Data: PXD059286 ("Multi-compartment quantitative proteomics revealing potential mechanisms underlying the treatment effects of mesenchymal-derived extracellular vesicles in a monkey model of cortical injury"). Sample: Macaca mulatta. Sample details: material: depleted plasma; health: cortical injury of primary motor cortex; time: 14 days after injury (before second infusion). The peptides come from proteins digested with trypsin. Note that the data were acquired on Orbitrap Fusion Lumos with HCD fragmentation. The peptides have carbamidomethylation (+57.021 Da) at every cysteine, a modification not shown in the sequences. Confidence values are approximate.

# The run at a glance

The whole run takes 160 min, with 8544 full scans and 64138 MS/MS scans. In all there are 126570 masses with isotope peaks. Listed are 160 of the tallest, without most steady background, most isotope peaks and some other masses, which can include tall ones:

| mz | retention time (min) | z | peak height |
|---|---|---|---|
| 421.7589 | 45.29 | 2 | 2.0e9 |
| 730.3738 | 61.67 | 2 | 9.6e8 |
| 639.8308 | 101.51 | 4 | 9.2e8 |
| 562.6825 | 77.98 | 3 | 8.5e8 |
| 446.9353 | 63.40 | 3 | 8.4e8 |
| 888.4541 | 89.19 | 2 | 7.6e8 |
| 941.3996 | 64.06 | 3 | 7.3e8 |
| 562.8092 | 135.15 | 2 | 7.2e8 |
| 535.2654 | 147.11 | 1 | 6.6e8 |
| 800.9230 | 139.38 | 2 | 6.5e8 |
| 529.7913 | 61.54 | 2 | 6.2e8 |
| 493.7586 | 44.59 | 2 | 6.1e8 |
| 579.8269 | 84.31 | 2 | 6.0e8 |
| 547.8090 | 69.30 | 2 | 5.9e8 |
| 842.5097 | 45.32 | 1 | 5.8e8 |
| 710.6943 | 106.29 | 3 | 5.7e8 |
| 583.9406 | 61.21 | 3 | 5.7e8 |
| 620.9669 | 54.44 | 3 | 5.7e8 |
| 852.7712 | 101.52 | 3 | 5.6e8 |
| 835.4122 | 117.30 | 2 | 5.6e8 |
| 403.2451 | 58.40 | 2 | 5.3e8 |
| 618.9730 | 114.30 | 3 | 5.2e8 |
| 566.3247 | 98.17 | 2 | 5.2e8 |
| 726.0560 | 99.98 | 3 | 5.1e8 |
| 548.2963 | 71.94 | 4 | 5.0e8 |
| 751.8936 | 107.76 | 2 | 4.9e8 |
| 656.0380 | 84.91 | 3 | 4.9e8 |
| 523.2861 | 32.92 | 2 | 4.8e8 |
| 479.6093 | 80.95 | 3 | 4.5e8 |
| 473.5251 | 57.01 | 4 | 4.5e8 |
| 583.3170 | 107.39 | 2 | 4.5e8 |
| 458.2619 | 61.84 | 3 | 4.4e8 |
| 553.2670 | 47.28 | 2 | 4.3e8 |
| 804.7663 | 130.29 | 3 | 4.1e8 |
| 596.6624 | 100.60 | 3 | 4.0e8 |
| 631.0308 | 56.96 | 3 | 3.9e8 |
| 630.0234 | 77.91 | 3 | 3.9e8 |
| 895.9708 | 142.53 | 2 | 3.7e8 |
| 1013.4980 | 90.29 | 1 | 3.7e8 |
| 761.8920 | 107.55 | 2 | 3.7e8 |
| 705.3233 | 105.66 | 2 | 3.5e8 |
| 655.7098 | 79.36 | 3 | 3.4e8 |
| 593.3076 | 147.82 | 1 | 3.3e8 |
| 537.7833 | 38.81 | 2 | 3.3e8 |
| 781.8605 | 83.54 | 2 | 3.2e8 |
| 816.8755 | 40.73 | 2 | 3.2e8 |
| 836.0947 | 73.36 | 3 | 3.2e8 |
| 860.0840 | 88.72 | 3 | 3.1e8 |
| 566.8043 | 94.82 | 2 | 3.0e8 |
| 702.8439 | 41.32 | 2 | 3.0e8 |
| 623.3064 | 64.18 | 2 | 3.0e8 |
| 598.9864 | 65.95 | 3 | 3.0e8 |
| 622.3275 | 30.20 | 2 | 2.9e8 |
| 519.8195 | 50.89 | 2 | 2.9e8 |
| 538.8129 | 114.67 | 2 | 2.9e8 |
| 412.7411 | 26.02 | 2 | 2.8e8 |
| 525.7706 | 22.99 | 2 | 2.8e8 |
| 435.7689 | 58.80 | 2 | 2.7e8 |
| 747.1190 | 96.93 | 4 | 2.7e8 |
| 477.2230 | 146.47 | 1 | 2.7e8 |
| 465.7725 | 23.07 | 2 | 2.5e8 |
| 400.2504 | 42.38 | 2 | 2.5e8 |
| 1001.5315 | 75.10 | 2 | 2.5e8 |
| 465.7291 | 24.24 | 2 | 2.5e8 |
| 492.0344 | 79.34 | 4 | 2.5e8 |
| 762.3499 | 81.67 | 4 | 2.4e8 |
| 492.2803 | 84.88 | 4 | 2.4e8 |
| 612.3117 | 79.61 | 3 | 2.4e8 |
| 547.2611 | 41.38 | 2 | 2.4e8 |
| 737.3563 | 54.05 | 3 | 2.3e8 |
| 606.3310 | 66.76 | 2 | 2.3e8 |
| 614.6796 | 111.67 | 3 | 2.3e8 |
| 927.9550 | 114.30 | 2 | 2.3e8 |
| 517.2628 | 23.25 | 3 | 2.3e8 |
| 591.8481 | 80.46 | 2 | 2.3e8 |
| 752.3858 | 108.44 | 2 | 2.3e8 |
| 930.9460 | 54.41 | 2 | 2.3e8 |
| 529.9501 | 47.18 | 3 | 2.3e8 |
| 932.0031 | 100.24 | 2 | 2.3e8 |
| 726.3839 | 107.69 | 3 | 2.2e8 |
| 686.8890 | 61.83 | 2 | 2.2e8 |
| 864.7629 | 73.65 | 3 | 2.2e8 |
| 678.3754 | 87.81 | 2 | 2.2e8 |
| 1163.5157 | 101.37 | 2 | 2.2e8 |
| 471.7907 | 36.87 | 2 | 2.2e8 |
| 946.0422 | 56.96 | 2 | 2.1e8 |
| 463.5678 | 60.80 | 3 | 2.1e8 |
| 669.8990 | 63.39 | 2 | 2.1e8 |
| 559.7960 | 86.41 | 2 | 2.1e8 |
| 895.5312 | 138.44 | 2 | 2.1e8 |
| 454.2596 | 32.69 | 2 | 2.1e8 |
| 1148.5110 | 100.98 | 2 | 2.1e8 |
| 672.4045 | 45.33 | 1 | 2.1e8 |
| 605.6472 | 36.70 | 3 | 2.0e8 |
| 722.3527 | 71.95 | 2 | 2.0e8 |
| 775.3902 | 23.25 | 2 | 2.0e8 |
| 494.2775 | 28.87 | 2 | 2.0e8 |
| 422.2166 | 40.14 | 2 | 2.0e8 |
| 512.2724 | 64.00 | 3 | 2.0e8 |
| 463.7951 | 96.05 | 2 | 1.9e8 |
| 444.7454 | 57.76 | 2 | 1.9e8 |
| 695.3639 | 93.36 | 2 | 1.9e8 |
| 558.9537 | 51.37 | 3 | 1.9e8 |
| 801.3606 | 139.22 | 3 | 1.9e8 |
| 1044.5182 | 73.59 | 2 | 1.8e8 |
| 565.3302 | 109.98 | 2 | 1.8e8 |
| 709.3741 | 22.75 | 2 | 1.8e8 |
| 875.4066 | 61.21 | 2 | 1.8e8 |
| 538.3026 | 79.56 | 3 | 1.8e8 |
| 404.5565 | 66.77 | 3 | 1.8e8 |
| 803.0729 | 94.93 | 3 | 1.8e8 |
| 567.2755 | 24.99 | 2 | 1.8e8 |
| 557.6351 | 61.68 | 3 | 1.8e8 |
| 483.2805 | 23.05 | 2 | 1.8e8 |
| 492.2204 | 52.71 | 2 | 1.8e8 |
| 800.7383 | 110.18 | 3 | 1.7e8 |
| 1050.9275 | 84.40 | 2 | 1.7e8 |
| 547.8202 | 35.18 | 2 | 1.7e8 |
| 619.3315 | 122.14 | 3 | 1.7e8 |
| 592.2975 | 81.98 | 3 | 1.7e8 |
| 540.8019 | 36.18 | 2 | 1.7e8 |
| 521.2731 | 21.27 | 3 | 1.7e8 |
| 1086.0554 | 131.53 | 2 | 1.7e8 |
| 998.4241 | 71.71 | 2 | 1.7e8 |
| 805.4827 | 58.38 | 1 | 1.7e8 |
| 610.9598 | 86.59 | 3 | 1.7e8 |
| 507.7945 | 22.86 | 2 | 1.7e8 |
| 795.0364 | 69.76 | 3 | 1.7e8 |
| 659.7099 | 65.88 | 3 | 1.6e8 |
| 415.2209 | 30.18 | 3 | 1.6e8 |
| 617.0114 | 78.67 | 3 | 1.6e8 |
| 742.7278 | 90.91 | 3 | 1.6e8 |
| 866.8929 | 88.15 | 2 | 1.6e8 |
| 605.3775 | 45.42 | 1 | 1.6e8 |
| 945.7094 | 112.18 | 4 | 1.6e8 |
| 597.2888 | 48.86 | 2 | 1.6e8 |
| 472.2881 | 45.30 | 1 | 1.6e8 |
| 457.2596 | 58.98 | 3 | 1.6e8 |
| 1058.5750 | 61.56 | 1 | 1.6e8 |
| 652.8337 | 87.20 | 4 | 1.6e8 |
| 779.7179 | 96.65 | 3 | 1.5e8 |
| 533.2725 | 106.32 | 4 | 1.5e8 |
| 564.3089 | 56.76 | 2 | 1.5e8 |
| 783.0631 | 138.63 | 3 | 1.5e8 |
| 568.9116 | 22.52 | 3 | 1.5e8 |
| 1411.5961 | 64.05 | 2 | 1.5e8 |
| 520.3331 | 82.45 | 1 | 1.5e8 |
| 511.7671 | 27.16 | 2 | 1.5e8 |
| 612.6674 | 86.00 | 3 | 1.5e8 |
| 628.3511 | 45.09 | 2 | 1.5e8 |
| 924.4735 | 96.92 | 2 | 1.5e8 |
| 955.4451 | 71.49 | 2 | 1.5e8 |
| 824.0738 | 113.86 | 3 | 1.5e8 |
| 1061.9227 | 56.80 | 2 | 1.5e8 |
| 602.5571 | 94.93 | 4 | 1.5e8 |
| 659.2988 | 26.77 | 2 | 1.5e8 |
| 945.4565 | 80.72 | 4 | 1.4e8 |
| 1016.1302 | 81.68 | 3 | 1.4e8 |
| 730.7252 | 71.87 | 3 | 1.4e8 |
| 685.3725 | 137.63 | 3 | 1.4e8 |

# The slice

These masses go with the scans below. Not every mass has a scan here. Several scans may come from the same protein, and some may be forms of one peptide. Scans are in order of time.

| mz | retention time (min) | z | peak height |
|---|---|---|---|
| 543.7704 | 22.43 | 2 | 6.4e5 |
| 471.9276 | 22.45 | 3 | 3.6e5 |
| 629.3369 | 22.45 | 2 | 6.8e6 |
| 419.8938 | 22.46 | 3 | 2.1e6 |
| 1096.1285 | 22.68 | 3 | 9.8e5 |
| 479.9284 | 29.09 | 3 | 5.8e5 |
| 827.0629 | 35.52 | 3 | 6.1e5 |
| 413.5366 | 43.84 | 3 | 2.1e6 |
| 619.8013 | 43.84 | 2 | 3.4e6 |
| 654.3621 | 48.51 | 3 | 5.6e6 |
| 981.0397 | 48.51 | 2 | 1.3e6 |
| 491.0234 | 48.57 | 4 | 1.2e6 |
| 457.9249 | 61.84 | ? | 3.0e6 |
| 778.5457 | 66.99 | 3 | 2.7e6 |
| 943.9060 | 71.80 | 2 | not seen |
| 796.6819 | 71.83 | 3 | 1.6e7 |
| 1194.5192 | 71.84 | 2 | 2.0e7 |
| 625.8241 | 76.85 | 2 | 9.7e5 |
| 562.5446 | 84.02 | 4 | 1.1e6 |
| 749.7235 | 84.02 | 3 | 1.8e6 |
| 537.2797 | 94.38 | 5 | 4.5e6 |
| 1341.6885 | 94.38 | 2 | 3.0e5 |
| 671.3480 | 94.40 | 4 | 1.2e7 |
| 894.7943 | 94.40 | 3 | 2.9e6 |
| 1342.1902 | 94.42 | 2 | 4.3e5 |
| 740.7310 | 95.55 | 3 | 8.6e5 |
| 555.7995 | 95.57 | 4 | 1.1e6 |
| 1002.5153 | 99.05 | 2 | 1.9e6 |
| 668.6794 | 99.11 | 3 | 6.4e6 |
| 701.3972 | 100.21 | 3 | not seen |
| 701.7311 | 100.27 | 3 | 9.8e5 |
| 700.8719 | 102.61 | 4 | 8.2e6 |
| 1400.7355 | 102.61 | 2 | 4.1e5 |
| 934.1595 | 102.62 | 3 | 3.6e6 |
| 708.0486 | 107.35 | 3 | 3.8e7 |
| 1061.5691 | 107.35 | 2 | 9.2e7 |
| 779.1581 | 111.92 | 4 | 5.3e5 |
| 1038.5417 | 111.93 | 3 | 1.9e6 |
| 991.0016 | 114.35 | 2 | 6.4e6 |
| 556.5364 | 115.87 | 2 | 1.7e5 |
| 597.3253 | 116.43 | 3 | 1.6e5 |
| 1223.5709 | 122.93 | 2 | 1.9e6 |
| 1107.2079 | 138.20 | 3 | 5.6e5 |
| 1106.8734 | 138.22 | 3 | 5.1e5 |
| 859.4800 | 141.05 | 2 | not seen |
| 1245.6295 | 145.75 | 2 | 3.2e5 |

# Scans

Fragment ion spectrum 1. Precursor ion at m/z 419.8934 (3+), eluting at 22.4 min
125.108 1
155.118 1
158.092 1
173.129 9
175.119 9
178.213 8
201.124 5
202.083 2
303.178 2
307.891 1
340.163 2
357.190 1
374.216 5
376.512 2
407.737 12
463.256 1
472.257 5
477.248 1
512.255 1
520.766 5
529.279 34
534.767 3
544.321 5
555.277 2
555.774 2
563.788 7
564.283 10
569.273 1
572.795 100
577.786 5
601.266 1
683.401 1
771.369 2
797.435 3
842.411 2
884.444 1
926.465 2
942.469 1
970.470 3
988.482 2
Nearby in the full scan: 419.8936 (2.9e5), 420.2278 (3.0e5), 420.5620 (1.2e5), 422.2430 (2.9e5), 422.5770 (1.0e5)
Peak identities: y1 +R = 175.119, y2 +Q = 303.178, y3 +A = 374.216, y5 +GI = 544.321, y7 2+ +NR = 407.737, y8 2+ +E = 472.257, y9 2+ +N = 529.279, y10 2+ +S = 572.795, b2 +LS = 201.124, b7 = 771.369, y1-NH3 = 158.092, y3-NH3 = 357.190, y6-NH3 = 683.401, y7-NH3 = 797.435, y8-H2O 2+ = 463.256, y9-NH3 2+ = 520.766, y10-H2O 2+ = 563.788, y10-NH3 2+ = 564.283, a2 = 173.129, int(SN) = 202.083
Possible sequences:
1) LSNENRGIAQR	firm, 99%

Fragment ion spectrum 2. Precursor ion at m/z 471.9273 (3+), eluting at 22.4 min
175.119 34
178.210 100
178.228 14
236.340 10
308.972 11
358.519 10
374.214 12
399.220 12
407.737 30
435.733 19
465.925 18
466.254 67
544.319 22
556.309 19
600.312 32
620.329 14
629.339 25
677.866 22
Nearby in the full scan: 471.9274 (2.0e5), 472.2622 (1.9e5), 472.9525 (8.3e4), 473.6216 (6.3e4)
Against scan 1, the neutral mass is about 156.10 Da heavier. The peaks in common include that scan's y1, y3, y5 and y7 2+.
Peak identities: y1 +R = 175.119, y3 +AQ = 374.214, y5 +GI = 544.319, y7 2+ +NR = 407.737, y11 2+ = 629.339, b5 = 600.312, b7 2+ +NR = 435.733, b10 2+ +GIA = 556.309, b11 2+ +Q = 620.329, y7-NH3 2+ = 399.220, parent-H2O 3+ = 465.925, parent-NH3 3+ = 466.254
Possible sequences:
1) RLSNENRGIAQR	firm, 99%

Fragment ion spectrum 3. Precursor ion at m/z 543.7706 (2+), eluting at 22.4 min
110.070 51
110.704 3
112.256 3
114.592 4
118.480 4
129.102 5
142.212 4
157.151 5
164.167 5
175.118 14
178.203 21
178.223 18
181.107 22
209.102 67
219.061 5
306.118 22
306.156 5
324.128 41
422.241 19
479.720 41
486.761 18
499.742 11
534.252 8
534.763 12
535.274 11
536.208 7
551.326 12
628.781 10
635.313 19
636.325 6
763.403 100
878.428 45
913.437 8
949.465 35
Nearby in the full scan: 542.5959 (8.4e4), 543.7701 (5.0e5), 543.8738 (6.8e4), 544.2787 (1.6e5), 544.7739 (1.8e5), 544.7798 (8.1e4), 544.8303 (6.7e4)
Peak identities: y4 = 551.326, y6 +PD = 763.403, y7 +D = 878.428, y8 +A = 949.465, b2 +HA = 209.102, b3 +D = 324.128, b5 +PD = 536.208, y1-H2O = 129.102, b3-H2O = 306.118, a2 = 181.107, parent-H2O 2+ = 534.763, immonium H = 110.070
Possible sequences:
1) HADPDFTRK	fair, 80%

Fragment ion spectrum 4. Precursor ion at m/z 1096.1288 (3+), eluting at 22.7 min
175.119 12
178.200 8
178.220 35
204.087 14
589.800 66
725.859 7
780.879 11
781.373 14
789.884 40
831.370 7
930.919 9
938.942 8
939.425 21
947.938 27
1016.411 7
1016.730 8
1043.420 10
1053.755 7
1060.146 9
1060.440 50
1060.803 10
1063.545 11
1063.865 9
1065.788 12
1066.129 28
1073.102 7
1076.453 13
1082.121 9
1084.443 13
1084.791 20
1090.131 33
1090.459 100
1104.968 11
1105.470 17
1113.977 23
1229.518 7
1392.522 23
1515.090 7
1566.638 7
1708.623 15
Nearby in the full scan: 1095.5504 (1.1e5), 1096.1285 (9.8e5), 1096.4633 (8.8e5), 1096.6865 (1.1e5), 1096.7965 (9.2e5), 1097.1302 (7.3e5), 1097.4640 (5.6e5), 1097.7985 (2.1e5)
Peak identities: -
Possible sequences: unassigned

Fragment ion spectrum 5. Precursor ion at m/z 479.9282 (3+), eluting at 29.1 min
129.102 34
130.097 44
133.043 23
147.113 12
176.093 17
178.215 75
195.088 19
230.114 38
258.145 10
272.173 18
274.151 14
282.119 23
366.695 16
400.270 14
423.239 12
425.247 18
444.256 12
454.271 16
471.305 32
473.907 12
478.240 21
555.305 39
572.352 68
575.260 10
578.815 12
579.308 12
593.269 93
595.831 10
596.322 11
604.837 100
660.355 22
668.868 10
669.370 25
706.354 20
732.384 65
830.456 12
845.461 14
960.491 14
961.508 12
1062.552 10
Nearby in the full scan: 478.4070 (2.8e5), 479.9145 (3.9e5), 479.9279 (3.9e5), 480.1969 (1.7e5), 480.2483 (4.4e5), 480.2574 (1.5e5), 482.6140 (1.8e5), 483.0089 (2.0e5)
Peak identities: y1 +K = 147.113, y7 2+ = 454.271, y9 2+ +SD = 555.305, y10 2+ +V = 604.837, y11 2+ +Q = 668.868, b2 +TQ = 230.114, y1-H2O = 129.102, y2-H2O = 258.145, y10-H2O 2+ = 595.831, y10-NH3 2+ = 596.322, y11-NH3 2+ = 660.355
Possible sequences:
1) TQVSDAKRYIEK	good, 90%

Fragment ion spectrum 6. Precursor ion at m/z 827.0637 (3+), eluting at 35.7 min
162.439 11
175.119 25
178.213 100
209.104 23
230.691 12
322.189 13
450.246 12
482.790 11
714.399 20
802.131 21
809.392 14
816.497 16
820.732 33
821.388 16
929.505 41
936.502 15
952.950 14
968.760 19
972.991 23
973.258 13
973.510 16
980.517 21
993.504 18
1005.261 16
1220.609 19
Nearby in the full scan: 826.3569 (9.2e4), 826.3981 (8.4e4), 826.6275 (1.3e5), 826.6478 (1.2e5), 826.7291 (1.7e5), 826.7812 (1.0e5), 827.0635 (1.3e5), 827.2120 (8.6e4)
Peak identities: -
Possible sequences: no reliable match

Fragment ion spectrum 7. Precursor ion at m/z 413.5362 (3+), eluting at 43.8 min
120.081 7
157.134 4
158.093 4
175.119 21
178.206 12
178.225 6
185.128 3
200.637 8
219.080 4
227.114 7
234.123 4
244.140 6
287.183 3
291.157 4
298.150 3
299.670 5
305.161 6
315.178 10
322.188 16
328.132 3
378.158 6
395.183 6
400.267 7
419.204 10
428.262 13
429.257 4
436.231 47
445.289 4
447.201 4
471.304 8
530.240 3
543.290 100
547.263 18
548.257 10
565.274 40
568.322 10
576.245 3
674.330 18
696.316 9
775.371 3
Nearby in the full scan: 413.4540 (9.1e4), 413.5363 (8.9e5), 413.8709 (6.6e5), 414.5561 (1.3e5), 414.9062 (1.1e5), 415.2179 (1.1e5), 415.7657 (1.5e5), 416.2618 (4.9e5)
Peak identities: y1 +R = 175.119, y2 +F = 322.188, y3 +N = 436.231, y4 +E = 565.274, y5 +M = 696.316, b2 +SR = 244.140, b3 +A = 315.178, b3 2+ = 158.093, b4 +L = 428.262, b5 +D = 543.290, b6 +M = 674.330, y2-NH3 = 305.161, y3-NH3 = 419.204, y4-H2O = 547.263, b2-NH3 = 227.114, b3-NH3 = 298.150, a3 = 287.183, a4 = 400.267, int(AL-CO) = 157.134, int(AL) = 185.128, immonium F = 120.081
Possible sequences:
1) SRALDMENFR	firm, 99%

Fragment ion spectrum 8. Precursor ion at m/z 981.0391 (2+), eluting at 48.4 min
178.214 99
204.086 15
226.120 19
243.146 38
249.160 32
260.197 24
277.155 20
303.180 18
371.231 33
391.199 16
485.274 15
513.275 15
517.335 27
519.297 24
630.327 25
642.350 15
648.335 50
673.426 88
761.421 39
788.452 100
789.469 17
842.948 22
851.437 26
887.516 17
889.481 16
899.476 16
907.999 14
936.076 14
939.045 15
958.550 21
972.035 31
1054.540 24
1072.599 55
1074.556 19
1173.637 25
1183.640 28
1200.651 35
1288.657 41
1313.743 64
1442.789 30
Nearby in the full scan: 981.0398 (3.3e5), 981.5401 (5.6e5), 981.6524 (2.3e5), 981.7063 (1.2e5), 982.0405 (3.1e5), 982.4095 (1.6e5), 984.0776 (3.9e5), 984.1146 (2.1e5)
Peak identities: y9 = 1072.599, y10 +Q = 1200.651, y11 +L = 1313.743, b6 = 648.335, b7 +L = 761.421, b8 +Q = 889.481, y10-NH3 = 1183.640, b6-H2O = 630.327, parent-H2O 2+ = 972.035
Possible sequences:
1) HPNVISLQKVFLSHADR	tentative, 60%

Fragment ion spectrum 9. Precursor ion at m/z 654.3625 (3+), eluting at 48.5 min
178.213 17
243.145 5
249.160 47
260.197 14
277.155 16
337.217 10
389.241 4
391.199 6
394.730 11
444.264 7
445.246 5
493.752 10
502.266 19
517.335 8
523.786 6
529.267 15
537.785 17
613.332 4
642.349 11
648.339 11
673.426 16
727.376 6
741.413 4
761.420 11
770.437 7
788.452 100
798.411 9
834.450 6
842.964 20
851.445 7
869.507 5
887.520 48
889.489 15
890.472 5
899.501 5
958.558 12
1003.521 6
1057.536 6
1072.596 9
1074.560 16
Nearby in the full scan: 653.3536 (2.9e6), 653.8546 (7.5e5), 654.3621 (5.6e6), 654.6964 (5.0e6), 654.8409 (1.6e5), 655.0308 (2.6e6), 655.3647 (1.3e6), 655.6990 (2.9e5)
Peak identities: y2 +IK = 260.197, y3 +E = 389.241, y4 +K = 517.335, y6 +GV = 673.426, y6 2+ = 337.217, b2 +YL = 277.155, b3 +N = 391.199, b5 +KE = 648.339, b6 +I = 761.420, b7 +Q = 889.489, b7 2+ = 445.246, b8 +N = 1003.521, b8 2+ = 502.266, b9 +A = 1074.560, b9 2+ = 537.785, y7-NH3 = 770.437, y8-NH3 = 869.507, b8-NH3 2+ = 493.752, b9-NH3 = 1057.536, b9-NH3 2+ = 529.267, a2 = 249.160, int(NK) = 243.145
Possible sequences:
1) YLNKEIQNAVNGVKEIK with an M+1 precursor	good, 90%

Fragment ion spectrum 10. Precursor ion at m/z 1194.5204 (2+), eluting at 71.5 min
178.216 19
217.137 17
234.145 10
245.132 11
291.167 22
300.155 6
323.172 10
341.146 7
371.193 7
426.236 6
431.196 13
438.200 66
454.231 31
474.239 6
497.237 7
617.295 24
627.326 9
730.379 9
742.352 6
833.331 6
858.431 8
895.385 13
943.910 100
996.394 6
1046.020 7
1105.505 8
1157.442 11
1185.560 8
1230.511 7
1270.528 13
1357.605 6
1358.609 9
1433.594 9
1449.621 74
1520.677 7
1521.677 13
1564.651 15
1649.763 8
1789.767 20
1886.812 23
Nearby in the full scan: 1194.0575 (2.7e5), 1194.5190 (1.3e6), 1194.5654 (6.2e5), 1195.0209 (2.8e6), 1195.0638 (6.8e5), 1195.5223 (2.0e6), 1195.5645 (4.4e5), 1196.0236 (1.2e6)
Peak identities: y2 +SK = 234.145, y3 +G = 291.167, y4 +Y = 454.231, y5 +Y = 617.295, y6 +L = 730.379, y8 +GA = 858.431, y10 +CS = 1105.505, y13 +PSC = 1449.621, y14 +D = 1564.651, y16 +PQ = 1789.767, y16 2+ = 895.385, y17 +P = 1886.812, y17 2+ = 943.910, b2 +ML = 245.132, b4 +AD = 431.196, a2 = 217.137, int(LAD) = 300.155, int(PPQ) = 323.172, int(PQD) = 341.146, int(LADA) = 371.193, int(PPQD) = 438.200
Possible sequences:
1) MLADAPPQDPSCCSGALYYGSK	firm, 99%

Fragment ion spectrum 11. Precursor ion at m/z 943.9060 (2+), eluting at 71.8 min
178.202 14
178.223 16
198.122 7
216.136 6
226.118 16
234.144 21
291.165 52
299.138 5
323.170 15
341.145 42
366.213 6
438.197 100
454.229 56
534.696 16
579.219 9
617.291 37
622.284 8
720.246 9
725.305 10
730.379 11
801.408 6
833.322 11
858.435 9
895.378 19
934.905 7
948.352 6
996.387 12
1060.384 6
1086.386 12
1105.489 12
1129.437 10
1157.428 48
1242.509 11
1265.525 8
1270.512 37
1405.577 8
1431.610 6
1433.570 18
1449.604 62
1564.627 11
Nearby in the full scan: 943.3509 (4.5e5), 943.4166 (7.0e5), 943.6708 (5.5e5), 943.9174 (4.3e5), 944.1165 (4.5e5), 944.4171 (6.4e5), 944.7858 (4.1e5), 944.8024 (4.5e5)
Against scan 10, this peptide measures about 501.23 Da lighter. Shared peaks include scan 10's y4, y5, y6, y8, y10, y13, y14 and y16 2+.
Peak identities: y2 +SK = 234.144, y3 +G = 291.165, y4 +Y = 454.229, y5 +Y = 617.291, y6 +L = 730.379, y7 +A = 801.408, y8 +G = 858.435, y10 +CS = 1105.489, y11 +C = 1265.525, y13 +PS = 1449.604, y13 2+ = 725.305, y14 +D = 1564.627, y16 2+ +PQ = 895.378, b3 +PPQ = 323.170, b4 +D = 438.197, b6 +PS = 622.284, b10 = 1086.386, b11 +A = 1157.428, b12 +L = 1270.512, b13 +Y = 1433.570, y2-H2O = 216.136, y13-H2O = 1431.610, a11 = 1129.437, a13 = 1405.577, parent-H2O 2+ = 934.905, int(PQ-CO) = 198.122, int(PQ) = 226.118, int(PQD) = 341.145
Possible sequences:
1) PPQDPSCCSGALYYGSK	firm, 99%

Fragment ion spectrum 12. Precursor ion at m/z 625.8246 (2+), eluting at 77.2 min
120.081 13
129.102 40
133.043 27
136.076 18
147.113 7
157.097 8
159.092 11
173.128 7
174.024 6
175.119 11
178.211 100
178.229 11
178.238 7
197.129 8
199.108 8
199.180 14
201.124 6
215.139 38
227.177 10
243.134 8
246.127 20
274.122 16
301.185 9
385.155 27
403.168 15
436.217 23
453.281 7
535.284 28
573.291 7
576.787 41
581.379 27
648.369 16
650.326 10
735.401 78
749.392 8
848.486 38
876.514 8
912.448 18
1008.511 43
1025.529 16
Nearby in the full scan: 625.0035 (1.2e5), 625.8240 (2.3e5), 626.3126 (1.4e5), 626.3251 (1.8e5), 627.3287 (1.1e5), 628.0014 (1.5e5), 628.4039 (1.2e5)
Peak identities: y1 +R = 175.119, y4 +SSS = 436.217, y5 +V = 535.284, y6 +I = 648.369, y7 +S = 735.401, y8 +L = 848.486, y9 +C = 1008.511, b2 +EI = 243.134, b3 +C = 403.168, b3-H2O = 385.155, a2 = 215.139, int(LS-CO) = 173.128, int(LS) = 201.124, int(IC-CO) = 246.127, int(IC) = 274.122, immonium C(cam) = 133.043
Possible sequences:
1) EICLSIVSSSR	firm, 99%

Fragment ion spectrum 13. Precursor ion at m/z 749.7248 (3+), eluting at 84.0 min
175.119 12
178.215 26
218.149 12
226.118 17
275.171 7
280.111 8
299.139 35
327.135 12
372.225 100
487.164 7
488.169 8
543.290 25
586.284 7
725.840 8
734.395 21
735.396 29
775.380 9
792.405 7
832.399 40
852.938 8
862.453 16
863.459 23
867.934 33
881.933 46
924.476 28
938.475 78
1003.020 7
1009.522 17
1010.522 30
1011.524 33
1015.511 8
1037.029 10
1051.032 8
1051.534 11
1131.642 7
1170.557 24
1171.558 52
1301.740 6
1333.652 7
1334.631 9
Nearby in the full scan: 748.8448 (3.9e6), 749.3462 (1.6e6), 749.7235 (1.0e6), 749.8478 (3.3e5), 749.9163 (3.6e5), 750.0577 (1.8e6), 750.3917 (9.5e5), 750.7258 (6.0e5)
Peak identities: y2 +AK = 218.149, y3 +G = 275.171, y4 +P = 372.225, y15 2+ = 852.938, b5 = 543.290, b12 2+ = 725.840, b13 2+ +V = 775.380, b14 2+ +N = 832.399, b15 2+ +V = 881.933, b16 2+ +L = 938.475, b18 2+ +PG = 1015.511, b19 2+ +A = 1051.032, int(PGA) = 226.118, b19 2+ 13C = 1051.534
Possible sequences:
1) SRALDMENFRTEVNVLPGAK	good, 90%

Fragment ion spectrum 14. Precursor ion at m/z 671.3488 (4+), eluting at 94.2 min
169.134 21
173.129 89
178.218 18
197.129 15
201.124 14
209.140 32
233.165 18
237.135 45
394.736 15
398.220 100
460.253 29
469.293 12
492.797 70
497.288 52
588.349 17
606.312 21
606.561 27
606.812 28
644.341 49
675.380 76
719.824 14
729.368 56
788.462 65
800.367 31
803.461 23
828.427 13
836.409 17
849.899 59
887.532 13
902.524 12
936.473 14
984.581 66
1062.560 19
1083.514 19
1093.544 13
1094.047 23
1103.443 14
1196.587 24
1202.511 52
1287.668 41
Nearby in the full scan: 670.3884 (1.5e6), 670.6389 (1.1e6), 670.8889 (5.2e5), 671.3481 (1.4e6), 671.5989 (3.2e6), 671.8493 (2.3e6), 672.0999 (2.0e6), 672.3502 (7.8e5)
Peak identities: y4 = 460.253, y5 +K = 588.349, y6 +S = 675.380, y7 +I = 788.462, y7 2+ = 394.736, y8 +V = 887.532, y9 +P = 984.581, y9 2+ = 492.797, y20 2+ = 1093.544, y20 3+ = 729.368, y22 4+ +HV = 606.312, b3 +FLH = 398.220, b4 +V = 497.288, b14 2+ = 800.367, b15 2+ +V = 849.899, a2 = 233.165, a4 = 469.293, int(VP-CO) = 169.134, int(IS-CO) = 173.129, int(VP) = 197.129, int(IS) = 201.124, int(HV-CO) = 209.140, int(HV) = 237.135, y22 4+ 13C = 606.561, y22 4+ 13C2 = 606.812, y20 2+ 13C = 1094.047
Possible sequences:
1) FLHVPDTFEGHFDGVPVISKGQQK	good, 90%

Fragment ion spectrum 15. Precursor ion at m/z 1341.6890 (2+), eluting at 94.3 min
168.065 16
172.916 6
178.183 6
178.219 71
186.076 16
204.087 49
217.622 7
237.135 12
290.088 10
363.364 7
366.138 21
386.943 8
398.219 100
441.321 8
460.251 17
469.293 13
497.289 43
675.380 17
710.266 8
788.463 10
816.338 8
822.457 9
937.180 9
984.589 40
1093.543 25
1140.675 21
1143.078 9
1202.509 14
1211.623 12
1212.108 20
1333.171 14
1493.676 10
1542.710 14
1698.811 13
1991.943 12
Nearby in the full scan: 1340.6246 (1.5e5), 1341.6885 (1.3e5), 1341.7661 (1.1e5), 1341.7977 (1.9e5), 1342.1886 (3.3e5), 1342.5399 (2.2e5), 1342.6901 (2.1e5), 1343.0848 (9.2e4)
Same neutral mass as scan 14, at another charge and at about the same time. Recurring here: that scan's b3, b4, y4, y6, y7, y9 and y20 2+.
Peak identities: y4 = 460.251, y6 +SK = 675.380, y7 +I = 788.463, y9 +PV = 984.589, y11 +GV = 1140.675, y20 2+ = 1093.543, y21 2+ +V = 1143.078, y22 2+ +H = 1211.623, b3 +FLH = 398.219, b4 +V = 497.289, b13 = 1542.710, b15 +GV = 1698.811, a4 = 469.293, parent-NH3 2+ = 1333.171, int(HV) = 237.135
Possible sequences:
1) FLHVPDTFEGHFDGVPVISKGQQK	good, 90%

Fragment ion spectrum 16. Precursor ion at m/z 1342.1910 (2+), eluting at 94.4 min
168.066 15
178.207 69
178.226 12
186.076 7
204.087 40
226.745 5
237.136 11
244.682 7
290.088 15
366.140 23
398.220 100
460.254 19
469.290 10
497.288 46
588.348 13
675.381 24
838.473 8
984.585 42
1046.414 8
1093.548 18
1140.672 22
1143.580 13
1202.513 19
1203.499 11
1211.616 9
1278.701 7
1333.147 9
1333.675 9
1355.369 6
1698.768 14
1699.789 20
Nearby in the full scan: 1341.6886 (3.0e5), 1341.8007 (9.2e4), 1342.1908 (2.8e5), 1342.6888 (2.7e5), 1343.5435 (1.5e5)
Peak identities: y4 = 460.254, y5 +K = 588.348, y6 +S = 675.381, y9 +PVI = 984.585, y11 +GV = 1140.672, y20 2+ = 1093.548, y22 2+ +HV = 1211.616, b3 +FLH = 398.220, b4 +V = 497.288, a4 = 469.290, int(HV) = 237.136
Possible sequences:
1) FLHVPDTFEGHFDGVPVISKGQQK with an M+1 precursor	good, 90%

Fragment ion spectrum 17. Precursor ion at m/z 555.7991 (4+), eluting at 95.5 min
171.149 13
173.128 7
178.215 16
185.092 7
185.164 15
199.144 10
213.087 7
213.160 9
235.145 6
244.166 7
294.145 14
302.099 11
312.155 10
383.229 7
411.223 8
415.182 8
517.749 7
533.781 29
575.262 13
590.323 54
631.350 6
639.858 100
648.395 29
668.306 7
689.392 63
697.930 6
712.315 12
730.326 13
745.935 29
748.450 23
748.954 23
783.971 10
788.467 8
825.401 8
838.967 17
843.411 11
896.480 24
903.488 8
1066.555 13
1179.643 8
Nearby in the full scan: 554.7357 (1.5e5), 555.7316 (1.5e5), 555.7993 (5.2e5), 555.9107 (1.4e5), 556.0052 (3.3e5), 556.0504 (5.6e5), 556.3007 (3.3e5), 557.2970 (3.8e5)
Peak identities: y5 = 689.392, y6 +V = 788.467, y7 +D = 903.488, y8 +Y = 1066.555, y8 2+ = 533.781, y9 +L = 1179.643, y9 2+ = 590.323, y10 2+ +V = 639.858, y12 2+ +LV = 745.935, y14 2+ +GE = 838.967, y15 2+ +D = 896.480, b7 = 730.326, b8 +L = 843.411, y10-NH3 2+ = 631.350, b2-H2O = 213.087, b3-H2O = 312.155, b4-H2O = 411.223, b7-H2O = 712.315, b8-H2O = 825.401, int(VV-CO) = 171.149, int(LV-CO) = 185.164, int(VV) = 199.144, int(LV) = 213.160, int(DGE) = 302.099, int(DGEL) = 415.182
Possible sequences:
1) ETVVDGELVVLYDVKREEK	firm, 99%

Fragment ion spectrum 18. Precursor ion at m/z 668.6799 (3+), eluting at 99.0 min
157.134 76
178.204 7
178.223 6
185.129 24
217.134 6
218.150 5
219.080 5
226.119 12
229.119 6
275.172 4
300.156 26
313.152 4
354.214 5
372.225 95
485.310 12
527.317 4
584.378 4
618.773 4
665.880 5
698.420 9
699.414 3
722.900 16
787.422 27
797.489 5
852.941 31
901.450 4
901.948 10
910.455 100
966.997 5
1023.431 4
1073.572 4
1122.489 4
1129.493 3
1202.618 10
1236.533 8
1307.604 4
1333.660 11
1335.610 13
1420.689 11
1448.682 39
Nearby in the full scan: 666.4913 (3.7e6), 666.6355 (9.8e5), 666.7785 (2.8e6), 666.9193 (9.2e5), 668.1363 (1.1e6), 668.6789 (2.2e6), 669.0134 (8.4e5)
Relative to scan 13, the neutral mass is about 243.13 Da lighter. Shared peaks include that scan's y2, y3, y4 and y15 2+. Shifted by that mass: scan 13's b5 to 300.156 (b3 here).
Peak identities: y2 +AK = 218.150, y3 +G = 275.172, y4 +P = 372.225, y5 +L = 485.310, y6 +V = 584.378, y7 +N = 698.420, y8 +V = 797.489, y12 2+ = 665.880, y13 2+ +N = 722.900, y14 2+ +E = 787.422, y15 2+ +M = 852.941, y16 2+ +D = 910.455, y17 2+ +L = 966.997, b2 +AL = 185.129, b3 +D = 300.156, y4-H2O = 354.214, y16-H2O 2+ = 901.450, y16-NH3 2+ = 901.948, a2 = 157.134, int(PGA) = 226.119, int(LD) = 229.119
Possible sequences:
1) ALDMENFRTEVNVLPGAK	firm, 99%

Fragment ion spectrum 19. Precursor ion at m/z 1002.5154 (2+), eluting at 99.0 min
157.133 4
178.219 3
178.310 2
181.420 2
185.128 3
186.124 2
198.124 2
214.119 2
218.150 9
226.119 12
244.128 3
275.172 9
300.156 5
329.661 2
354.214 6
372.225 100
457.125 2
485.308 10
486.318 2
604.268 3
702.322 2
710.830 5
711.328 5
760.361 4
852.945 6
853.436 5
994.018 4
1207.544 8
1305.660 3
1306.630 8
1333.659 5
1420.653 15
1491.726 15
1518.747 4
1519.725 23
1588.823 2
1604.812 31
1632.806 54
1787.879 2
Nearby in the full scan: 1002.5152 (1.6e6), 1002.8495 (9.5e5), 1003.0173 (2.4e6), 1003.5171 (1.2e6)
Same neutral mass as scan 18, at another charge and at about the same time. Recurring here: scan 18's b2, b3, y2, y3, y4, y5 and y15 2+.
Peak identities: y2 +AK = 218.150, y3 +G = 275.172, y4 +P = 372.225, y5 +L = 485.308, y15 2+ = 852.945, b2 +AL = 185.128, b3 +D = 300.156, b10 = 1207.544, b10 2+ = 604.268, b12 +VN = 1420.653, b12 2+ = 710.830, b13 +V = 1519.725, b13 2+ = 760.361, b14 +L = 1632.806, y4-H2O = 354.214, b12-NH3 2+ = 702.322, a2 = 157.133, a13 = 1491.726, a14 = 1604.812, int(VN-CO) = 186.124, int(VN) = 214.119, int(PGA) = 226.119, b12 2+ 13C = 711.328
Possible sequences:
1) ALDMENFRTEVNVLPGAK	firm, 99%

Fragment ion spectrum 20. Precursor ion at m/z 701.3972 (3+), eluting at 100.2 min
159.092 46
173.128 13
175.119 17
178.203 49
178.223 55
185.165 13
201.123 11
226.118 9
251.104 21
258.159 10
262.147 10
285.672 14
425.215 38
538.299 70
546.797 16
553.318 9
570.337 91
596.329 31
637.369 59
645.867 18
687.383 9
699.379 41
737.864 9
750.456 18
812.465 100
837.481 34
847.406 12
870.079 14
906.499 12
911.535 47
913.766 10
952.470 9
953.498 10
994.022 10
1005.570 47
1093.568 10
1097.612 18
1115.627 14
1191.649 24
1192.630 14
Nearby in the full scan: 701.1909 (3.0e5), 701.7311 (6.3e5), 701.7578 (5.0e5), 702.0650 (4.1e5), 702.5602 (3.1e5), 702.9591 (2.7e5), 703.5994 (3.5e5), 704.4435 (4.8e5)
Peak identities: y1 +R = 175.119, y5 = 570.337, y5 2+ = 285.672, y6 +E = 699.379, y7 +I = 812.465, y8 +V = 911.535, y9 +W = 1097.612, b8 = 906.499, b9 +V = 1005.570, b10 +W = 1191.649, b10 2+ = 596.329, b11 2+ +V = 645.867, y5-NH3 = 553.318, int(PQ) = 226.118, immonium W = 159.092
Possible sequences:
1) LAKHLEVDVWVIEPQGIR	good, 90%

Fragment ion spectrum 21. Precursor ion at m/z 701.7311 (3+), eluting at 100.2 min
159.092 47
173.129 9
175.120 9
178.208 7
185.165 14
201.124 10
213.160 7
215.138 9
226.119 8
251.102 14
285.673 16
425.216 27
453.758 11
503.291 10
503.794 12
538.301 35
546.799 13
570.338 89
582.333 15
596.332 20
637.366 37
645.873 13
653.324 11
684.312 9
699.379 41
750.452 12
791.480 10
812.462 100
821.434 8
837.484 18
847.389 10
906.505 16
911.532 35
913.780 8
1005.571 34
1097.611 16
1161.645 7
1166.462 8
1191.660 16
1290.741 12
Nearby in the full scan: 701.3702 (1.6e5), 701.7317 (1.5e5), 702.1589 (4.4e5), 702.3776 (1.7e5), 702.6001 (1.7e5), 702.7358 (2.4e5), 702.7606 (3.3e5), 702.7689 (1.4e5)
Peak identities: y1 +R = 175.120, y5 = 570.338, y5 2+ = 285.673, y6 +E = 699.379, y7 +I = 812.462, y8 +V = 911.532, y9 +W = 1097.611, b7 = 791.480, b8 +D = 906.505, b8 2+ = 453.758, b9 +V = 1005.571, b9 2+ = 503.291, b10 +W = 1191.660, b10 2+ = 596.332, b11 +V = 1290.741, b11 2+ = 645.873, int(VI-CO) = 185.165, int(VI) = 213.160, int(PQ) = 226.119, immonium W = 159.092, b9 2+ 13C = 503.794
Possible sequences:
1) LAKHLEVDVWVIEPQGIR with an M+1 precursor	good, 90%

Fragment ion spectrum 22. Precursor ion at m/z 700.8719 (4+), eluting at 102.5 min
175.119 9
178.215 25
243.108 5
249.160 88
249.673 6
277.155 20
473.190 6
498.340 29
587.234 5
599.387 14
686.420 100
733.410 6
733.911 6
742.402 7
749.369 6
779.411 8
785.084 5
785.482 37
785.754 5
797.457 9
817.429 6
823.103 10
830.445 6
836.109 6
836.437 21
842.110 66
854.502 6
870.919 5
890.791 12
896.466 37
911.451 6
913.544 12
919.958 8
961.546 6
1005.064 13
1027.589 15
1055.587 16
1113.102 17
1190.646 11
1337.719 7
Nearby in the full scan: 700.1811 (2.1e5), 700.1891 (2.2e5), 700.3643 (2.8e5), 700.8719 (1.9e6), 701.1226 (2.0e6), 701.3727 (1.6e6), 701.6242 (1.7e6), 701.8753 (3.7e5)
Peak identities: y1 +R = 175.119, y4 +PLL = 498.340, y4 2+ = 249.673, y5 +T = 599.387, y6 +S = 686.420, y7 +V = 785.482, y8 +Q = 913.544, y9 +N = 1027.589, y10 +Y = 1190.646, y11 +F = 1337.719, y12 2+ +K = 733.410, y13 2+ +K = 797.457, y16 2+ +SQL = 961.546, y17 2+ +S = 1005.064, y18 2+ +T = 1055.587, y19 2+ +D = 1113.102, y19 3+ = 742.402, y20 3+ +Q = 785.084, y21 3+ +N = 823.103, y22 3+ +G = 842.110, y23 3+ +Y = 896.466, b2 +IY = 277.155, a2 = 249.160, int(NQ) = 243.108, y12 2+ 13C = 733.911
Possible sequences:
1) IYGNQDTSSQLKKFYNQVSTPLLR	firm, 99%

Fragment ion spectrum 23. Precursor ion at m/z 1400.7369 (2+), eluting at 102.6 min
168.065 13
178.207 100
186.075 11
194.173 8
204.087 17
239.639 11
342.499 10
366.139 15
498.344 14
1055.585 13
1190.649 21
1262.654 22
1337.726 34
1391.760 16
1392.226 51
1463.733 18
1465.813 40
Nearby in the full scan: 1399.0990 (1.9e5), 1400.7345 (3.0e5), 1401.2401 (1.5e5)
The same neutral mass as scan 22, at another charge and at about the same time. The peaks in common include scan 22's y4, y10, y11 and y18 2+.
Peak identities: y4 = 498.344, y10 = 1190.649, y11 +F = 1337.726, y12 +K = 1465.813, y18 2+ = 1055.585, y22 2+ = 1262.654, b13 = 1463.733, parent-NH3 2+ = 1392.226
Possible sequences:
1) IYGNQDTSSQLKKFYNQVSTPLLR	good, 90%

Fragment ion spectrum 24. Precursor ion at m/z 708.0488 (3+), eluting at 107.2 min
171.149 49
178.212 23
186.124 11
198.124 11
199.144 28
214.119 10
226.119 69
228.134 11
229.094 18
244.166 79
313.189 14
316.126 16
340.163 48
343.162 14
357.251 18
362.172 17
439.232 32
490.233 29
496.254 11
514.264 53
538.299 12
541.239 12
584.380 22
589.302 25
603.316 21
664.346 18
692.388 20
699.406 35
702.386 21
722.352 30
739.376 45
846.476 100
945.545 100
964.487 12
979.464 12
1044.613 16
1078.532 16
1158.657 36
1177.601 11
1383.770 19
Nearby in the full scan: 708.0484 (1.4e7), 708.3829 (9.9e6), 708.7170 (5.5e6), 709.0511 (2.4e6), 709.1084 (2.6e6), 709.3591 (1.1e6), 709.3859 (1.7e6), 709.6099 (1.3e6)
Peak identities: y2 +PK = 244.166, y3 +I = 357.251, y5 +VQ = 584.380, y6 +D = 699.406, y7 +F = 846.476, y8 +V = 945.545, y9 +V = 1044.613, y10 +N = 1158.657, y12 +PQ = 1383.770, y12 2+ = 692.388, b2 +VV = 199.144, b3 +N = 313.189, b5 +NS = 514.264, b7 +PQ = 739.376, b9 +PQ = 964.487, b10 +N = 1078.532, b11 +V = 1177.601, b5-H2O = 496.254, b7-NH3 = 722.352, a2 = 171.149, int(VN-CO) = 186.124, int(PQ-CO) = 198.124, int(VN) = 214.119, int(PQ) = 226.119, int(VQ) = 228.134, int(NN) = 229.094, int(NNS) = 316.126, int(PQN) = 340.163, int(DVQ) = 343.162, int(VFD) = 362.172, int(PQNV) = 439.232, int(FDVQ) = 490.233, int(PQNVV) = 538.299, int(PQPQNV) = 664.346
Possible sequences:
1) VVNNSPQPQNVVFDVQIPK	firm, 99%

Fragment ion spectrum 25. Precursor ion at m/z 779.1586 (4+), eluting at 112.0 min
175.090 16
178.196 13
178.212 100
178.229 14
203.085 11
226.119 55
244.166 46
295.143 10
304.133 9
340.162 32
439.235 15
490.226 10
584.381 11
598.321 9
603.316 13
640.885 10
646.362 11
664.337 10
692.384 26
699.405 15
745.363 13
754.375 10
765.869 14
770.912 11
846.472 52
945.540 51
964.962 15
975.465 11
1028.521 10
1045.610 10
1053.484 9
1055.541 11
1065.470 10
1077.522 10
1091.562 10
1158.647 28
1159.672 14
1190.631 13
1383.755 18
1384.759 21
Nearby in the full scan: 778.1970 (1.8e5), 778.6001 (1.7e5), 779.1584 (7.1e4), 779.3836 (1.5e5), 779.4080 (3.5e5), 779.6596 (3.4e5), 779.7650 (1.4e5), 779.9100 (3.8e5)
Against scan 24, this peptide measures about 991.48 Da heavier. Recurring here: that scan's y2, y5, y6, y7, y8, y10, y12 and y12 2+. Moved by the same mass: scan 24's b2 to 1190.631 (b11 here).
Peak identities: y2 +PK = 244.166, y5 +VQI = 584.381, y6 +D = 699.405, y7 +F = 846.472, y8 +V = 945.540, y10 +NV = 1158.647, y12 +PQ = 1383.755, y12 2+ = 692.384, b2 +MA = 203.085, b3 +T = 304.133, b10 = 1091.562, b11 +V = 1190.631, b9-NH3 = 975.465, a2 = 175.090, int(PQ) = 226.119, int(PQN) = 340.162, int(FDVQ) = 490.226, int(PQPQNV) = 664.337, y12 13C = 1384.759
Possible sequences:
1) MATTMIQSKVVNNSPQPQNVVFDVQIPK	good, 90%

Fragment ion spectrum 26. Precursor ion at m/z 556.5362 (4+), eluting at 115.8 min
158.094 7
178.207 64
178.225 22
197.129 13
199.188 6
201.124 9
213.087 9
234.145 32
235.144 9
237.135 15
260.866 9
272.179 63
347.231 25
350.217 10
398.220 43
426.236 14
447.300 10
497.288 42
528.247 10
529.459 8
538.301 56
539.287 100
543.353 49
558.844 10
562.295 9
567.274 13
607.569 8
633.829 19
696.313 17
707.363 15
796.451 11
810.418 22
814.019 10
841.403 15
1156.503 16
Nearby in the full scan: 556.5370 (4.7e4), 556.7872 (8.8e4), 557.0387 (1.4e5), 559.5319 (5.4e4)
Peak identities: y2 +SK = 234.145, y3 +I = 347.231, y5 +PV = 543.353, y5 2+ = 272.179, y8 +D[-18.0106]GV = 796.451, y12 2+ = 633.829, y13 2+ +F = 707.363, b3 +FLH = 398.220, b4 +V = 497.288, b7 +PDT = 810.418, int(VP) = 197.129, int(IS) = 201.124, int(PD) = 213.087, int(HV) = 237.135, int(LHV) = 350.217
Possible sequences:
1) FLHVPDTFEGHFD[-18.0106]GVPVISK	speculative, 35%

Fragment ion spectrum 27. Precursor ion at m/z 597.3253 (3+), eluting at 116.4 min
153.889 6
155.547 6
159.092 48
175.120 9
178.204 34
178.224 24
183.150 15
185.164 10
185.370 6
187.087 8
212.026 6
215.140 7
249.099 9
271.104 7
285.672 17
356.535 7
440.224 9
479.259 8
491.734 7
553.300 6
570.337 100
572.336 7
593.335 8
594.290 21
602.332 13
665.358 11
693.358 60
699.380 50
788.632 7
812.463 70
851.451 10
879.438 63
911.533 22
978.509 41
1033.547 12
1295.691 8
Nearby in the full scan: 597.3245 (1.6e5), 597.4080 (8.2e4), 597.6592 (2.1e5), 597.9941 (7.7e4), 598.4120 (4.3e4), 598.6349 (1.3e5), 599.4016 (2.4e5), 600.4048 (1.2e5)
Relative to scan 20, the neutral mass is about 312.22 Da lighter. Shared peaks include scan 20's y1, y5, y5 2+, y6, y7 and y8. Shifted by that mass, divided by the ion's charge: that scan's b8 to 594.290 (b5 here), b9 to 693.358 (b6 here), b10 to 879.438 (b7 here), b10 2+ to 440.224 (b7 2+ here).
Peak identities: y1 +R = 175.120, y5 = 570.337, y5 2+ = 285.672, y6 +E = 699.380, y7 +I = 812.463, y8 +V = 911.533, b4 = 479.259, b5 +D = 594.290, b6 +V = 693.358, b7 +W = 879.438, b7 2+ = 440.224, b8 +V = 978.509, immonium W = 159.092
Possible sequences:
1) HLEVDVWVIEPQGIR	firm, 99%

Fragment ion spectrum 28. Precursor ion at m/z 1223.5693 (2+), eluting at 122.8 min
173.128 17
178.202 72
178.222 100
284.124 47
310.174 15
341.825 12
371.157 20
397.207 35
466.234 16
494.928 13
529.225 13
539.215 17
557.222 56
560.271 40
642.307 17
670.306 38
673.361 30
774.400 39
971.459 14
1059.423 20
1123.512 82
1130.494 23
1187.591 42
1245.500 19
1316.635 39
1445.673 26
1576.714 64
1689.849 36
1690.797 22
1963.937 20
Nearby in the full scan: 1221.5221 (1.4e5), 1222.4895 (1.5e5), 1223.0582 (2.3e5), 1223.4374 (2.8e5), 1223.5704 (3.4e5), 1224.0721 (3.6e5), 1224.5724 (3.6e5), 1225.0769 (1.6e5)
Peak identities: y2 +YK = 310.174, y3 +S = 397.207, y4 +Y = 560.271, y6 +TL = 774.400, y10 = 1187.591, y11 +E = 1316.635, y12 +E = 1445.673, y13 +M = 1576.714, y20 2+ = 1123.512, b11 = 1130.494, a2 = 173.128, int(PGE) = 284.124, int(PGES) = 371.157, int(PGESGE) = 557.222
Possible sequences:
1) SLPGESGEIMEEADQVTLYSYK	good, 90%

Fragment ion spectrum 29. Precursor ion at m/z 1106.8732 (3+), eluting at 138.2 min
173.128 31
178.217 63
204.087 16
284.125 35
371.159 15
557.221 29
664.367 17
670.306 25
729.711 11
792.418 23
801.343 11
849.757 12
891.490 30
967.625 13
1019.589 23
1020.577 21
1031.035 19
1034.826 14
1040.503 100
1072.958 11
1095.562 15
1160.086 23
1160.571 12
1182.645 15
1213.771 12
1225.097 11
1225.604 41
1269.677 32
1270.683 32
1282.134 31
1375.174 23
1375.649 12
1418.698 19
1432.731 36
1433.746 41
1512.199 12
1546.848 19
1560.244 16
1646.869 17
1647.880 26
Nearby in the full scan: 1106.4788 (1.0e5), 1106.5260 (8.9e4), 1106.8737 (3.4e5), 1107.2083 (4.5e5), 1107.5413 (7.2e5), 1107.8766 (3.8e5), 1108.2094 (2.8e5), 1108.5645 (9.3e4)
Compared with scan 28, the neutral mass is about 872.47 Da heavier. Moved by the same mass: that scan's y2 to 1182.645 (y10 here), y3 to 1269.677 (y11 here), y4 to 1432.731 (y12 here), y6 to 1646.869 (y14 here).
Peak identities: y6 = 664.367, y7 +Q = 792.418, y8 +V = 891.490, y9 +K = 1019.589, y10 +Y = 1182.645, y11 +S = 1269.677, y12 +Y = 1432.731, y14 +TL = 1646.869, y21 2+ = 1225.097, a2 = 173.128, int(PGE) = 284.125, int(PGESGE) = 557.221, y11 13C = 1270.683, y12 13C = 1433.746, y14 13C = 1647.880
Possible sequences:
1) SLPGESGEIMEEADQVTLYSYKVQSTITSR	good, 90%

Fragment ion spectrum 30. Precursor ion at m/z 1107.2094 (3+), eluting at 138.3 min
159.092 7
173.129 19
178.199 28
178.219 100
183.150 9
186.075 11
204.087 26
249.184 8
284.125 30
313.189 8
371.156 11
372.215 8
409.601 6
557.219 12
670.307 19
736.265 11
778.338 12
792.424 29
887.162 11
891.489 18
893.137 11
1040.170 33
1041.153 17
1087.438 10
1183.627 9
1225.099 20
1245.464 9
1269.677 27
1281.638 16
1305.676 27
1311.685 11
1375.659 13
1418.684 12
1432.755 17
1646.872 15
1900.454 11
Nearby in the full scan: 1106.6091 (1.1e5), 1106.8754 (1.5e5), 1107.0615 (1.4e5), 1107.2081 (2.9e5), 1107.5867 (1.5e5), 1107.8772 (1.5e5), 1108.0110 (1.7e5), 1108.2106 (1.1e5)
Peak identities: y7 = 792.424, y8 +V = 891.489, y11 +SYK = 1269.677, y12 +Y = 1432.755, y14 +TL = 1646.872, y21 2+ = 1225.099, y22 2+ +I = 1281.638, y28 3+ = 1040.170, a2 = 173.129, int(PGE) = 284.125, int(PGES) = 371.156, int(PGESGE) = 557.219
Possible sequences:
1) SLPGESGEIMEEADQVTLYSYKVQSTITSR with an M+1 precursor	tentative, 60%

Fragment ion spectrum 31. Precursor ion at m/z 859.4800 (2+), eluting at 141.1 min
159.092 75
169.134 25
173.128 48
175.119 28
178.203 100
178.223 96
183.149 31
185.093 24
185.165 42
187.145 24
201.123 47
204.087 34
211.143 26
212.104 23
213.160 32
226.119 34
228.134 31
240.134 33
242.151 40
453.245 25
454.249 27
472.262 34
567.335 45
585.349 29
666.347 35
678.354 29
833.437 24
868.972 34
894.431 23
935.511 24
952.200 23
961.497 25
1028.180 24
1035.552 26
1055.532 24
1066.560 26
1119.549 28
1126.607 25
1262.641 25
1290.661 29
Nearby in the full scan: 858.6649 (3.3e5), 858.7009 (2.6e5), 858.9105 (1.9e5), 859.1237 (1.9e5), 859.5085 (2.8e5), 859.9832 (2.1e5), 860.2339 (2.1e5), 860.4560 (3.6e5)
Peak identities: -
Possible sequences: unidentified

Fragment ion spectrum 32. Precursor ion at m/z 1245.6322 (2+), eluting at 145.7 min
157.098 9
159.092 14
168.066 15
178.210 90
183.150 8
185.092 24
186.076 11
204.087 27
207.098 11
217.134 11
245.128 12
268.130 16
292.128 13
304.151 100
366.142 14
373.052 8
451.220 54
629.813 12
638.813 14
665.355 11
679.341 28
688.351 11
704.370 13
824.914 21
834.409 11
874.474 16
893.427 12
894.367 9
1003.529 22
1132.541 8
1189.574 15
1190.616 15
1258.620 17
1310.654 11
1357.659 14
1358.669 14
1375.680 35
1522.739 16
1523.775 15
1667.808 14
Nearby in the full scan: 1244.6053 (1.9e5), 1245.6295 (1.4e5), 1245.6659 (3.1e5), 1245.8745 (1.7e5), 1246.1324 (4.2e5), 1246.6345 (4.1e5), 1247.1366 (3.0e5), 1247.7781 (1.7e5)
Peak identities: y2 +ST = 207.098, y3 +P = 304.151, y4 +F = 451.220, b6 = 704.370, b8 +GL = 874.474, b9 +E = 1003.529, b11 +AD = 1189.574, b12 2+ +S = 638.813, b13 +V = 1375.680, b13 2+ = 688.351, b14 +F = 1522.739, b12-H2O = 1258.620, b12-H2O 2+ = 629.813, b13-H2O = 1357.659, b13-NH3 = 1358.669, b13-H2O 2+ = 679.341, b16-H2O 2+ = 824.914, int(PS-CO) = 157.098, int(PS) = 185.092, int(FP-CO) = 217.134, int(FP) = 245.128, int(YQ) = 292.128
Possible sequences:
1) KGNIYQGLEADSVFSGFLIFPST	good, 90%

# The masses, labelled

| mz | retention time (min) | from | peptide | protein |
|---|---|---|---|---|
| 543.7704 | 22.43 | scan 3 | HADPDFTRK (uncertain) | Inter-alpha-trypsin inhibitor heavy chain 2 (G7N1J8), if the peptide is right |
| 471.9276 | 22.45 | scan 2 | RLSNENRGIAQR | Inter-alpha-trypsin inhibitor heavy chain 2 (G7N1J8) |
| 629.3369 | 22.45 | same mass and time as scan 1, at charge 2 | LSNENRGIAQR | Inter-alpha-trypsin inhibitor heavy chain 2 (G7N1J8) |
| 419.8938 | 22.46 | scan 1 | LSNENRGIAQR | Inter-alpha-trypsin inhibitor heavy chain 2 (G7N1J8) |
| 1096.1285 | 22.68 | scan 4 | no label | - |
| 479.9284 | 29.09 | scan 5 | TQVSDAKRYIEK | Inter-alpha-trypsin inhibitor heavy chain 2 (G7N1J8) |
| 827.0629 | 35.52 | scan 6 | no label | - |
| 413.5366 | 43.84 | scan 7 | SRALDMENFR | Inter-alpha-trypsin inhibitor heavy chain 2 (G7N1J8) |
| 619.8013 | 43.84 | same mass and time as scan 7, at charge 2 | SRALDMENFR | Inter-alpha-trypsin inhibitor heavy chain 2 (G7N1J8) |
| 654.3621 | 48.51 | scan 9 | YLNKEIQNAVNGVKEIK with an M+1 precursor | CLU |
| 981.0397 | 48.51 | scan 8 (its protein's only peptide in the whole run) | HPNVISLQKVFLSHADR (uncertain) | CDK8, if the peptide is right (rests on one peptide) |
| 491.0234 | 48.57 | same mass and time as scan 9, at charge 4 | YLNKEIQNAVNGVKEIK with an M+1 precursor | CLU |
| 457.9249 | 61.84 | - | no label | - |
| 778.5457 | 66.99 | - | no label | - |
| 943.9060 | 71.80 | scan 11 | PPQDPSCCSGALYYGSK | Inter-alpha-trypsin inhibitor heavy chain 2 (G7N1J8) |
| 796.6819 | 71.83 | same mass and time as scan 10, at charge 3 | MLADAPPQDPSCCSGALYYGSK | Inter-alpha-trypsin inhibitor heavy chain 2 (G7N1J8) |
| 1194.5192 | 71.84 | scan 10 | MLADAPPQDPSCCSGALYYGSK | Inter-alpha-trypsin inhibitor heavy chain 2 (G7N1J8) |
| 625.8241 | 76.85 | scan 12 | EICLSIVSSSR | ADIC |
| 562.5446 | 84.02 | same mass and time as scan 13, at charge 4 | SRALDMENFRTEVNVLPGAK | Inter-alpha-trypsin inhibitor heavy chain 2 (G7N1J8) |
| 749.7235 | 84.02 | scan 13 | SRALDMENFRTEVNVLPGAK | Inter-alpha-trypsin inhibitor heavy chain 2 (G7N1J8) |
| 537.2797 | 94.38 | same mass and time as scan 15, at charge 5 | FLHVPDTFEGHFDGVPVISKGQQK | Inter-alpha-trypsin inhibitor heavy chain 2 (G7N1J8) |
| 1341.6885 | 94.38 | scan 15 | FLHVPDTFEGHFDGVPVISKGQQK | Inter-alpha-trypsin inhibitor heavy chain 2 (G7N1J8) |
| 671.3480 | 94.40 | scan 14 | FLHVPDTFEGHFDGVPVISKGQQK | Inter-alpha-trypsin inhibitor heavy chain 2 (G7N1J8) |
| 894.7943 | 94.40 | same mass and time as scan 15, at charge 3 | FLHVPDTFEGHFDGVPVISKGQQK | Inter-alpha-trypsin inhibitor heavy chain 2 (G7N1J8) |
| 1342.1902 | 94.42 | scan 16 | FLHVPDTFEGHFDGVPVISKGQQK with an M+1 precursor | Inter-alpha-trypsin inhibitor heavy chain 2 (G7N1J8) |
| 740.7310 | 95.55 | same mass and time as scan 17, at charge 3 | ETVVDGELVVLYDVKREEK | Inter-alpha-trypsin inhibitor heavy chain 2 (G7N1J8) |
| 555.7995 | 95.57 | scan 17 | ETVVDGELVVLYDVKREEK | Inter-alpha-trypsin inhibitor heavy chain 2 (G7N1J8) |
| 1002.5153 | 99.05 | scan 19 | ALDMENFRTEVNVLPGAK | Inter-alpha-trypsin inhibitor heavy chain 2 (G7N1J8) |
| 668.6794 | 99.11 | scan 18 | ALDMENFRTEVNVLPGAK | Inter-alpha-trypsin inhibitor heavy chain 2 (G7N1J8) |
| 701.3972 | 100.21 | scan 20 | LAKHLEVDVWVIEPQGIR | Inter-alpha-trypsin inhibitor heavy chain 2 (G7N1J8) |
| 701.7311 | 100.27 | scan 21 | LAKHLEVDVWVIEPQGIR with an M+1 precursor | Inter-alpha-trypsin inhibitor heavy chain 2 (G7N1J8) |
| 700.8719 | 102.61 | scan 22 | IYGNQDTSSQLKKFYNQVSTPLLR | Inter-alpha-trypsin inhibitor heavy chain 2 (G7N1J8) |
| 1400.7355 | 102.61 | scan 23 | IYGNQDTSSQLKKFYNQVSTPLLR | Inter-alpha-trypsin inhibitor heavy chain 2 (G7N1J8) |
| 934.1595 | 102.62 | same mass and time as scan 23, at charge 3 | IYGNQDTSSQLKKFYNQVSTPLLR | Inter-alpha-trypsin inhibitor heavy chain 2 (G7N1J8) |
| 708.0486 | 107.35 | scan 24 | VVNNSPQPQNVVFDVQIPK | Inter-alpha-trypsin inhibitor heavy chain 2 (G7N1J8) |
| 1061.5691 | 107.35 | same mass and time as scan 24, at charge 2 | VVNNSPQPQNVVFDVQIPK | Inter-alpha-trypsin inhibitor heavy chain 2 (G7N1J8) |
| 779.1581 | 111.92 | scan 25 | MATTMIQSKVVNNSPQPQNVVFDVQIPK | Inter-alpha-trypsin inhibitor heavy chain 2 (G7N1J8) |
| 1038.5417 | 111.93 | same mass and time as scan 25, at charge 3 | MATTMIQSKVVNNSPQPQNVVFDVQIPK | Inter-alpha-trypsin inhibitor heavy chain 2 (G7N1J8) |
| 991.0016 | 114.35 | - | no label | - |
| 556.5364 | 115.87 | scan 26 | FLHVPDTFEGHFD[-18.0106]GVPVISK (only a guess) | Inter-alpha-trypsin inhibitor heavy chain 2 (G7N1J8), if the peptide is right |
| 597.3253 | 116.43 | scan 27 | HLEVDVWVIEPQGIR | Inter-alpha-trypsin inhibitor heavy chain 2 (G7N1J8) |
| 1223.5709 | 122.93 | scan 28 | SLPGESGEIMEEADQVTLYSYK | Inter-alpha-trypsin inhibitor heavy chain 2 (G7N1J8) |
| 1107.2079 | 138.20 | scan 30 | SLPGESGEIMEEADQVTLYSYKVQSTITSR with an M+1 precursor (uncertain) | Inter-alpha-trypsin inhibitor heavy chain 2 (G7N1J8), if the peptide is right |
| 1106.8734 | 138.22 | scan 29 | SLPGESGEIMEEADQVTLYSYKVQSTITSR | Inter-alpha-trypsin inhibitor heavy chain 2 (G7N1J8) |
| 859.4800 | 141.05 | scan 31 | no label | - |
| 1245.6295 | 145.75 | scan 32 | KGNIYQGLEADSVFSGFLIFPST | ADIC |

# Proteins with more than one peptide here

- Scans 1, 2, 5, 7, 10, 11, 13, 14, 15, 16, 17, 18, 19, 20, 21, 22, 23, 24, 25, 27, 28 and 29: 17 peptides of Inter-alpha-trypsin inhibitor heavy chain 2 (EGK_19441, G7N1J8). These scans cover residues 55-112, 157-176, 205-246, 266-284, 368-379, 466-501 and 641-662 of its 947 residues. Scans 3, 26 and 30 may belong here too.
- Scans 12 and 32: 2 peptides of Complement C1q subcomponent subunit A (ADIC, A0A3B0INW9). These scans cover residues 170-180 and 223-245 of its 245 residues.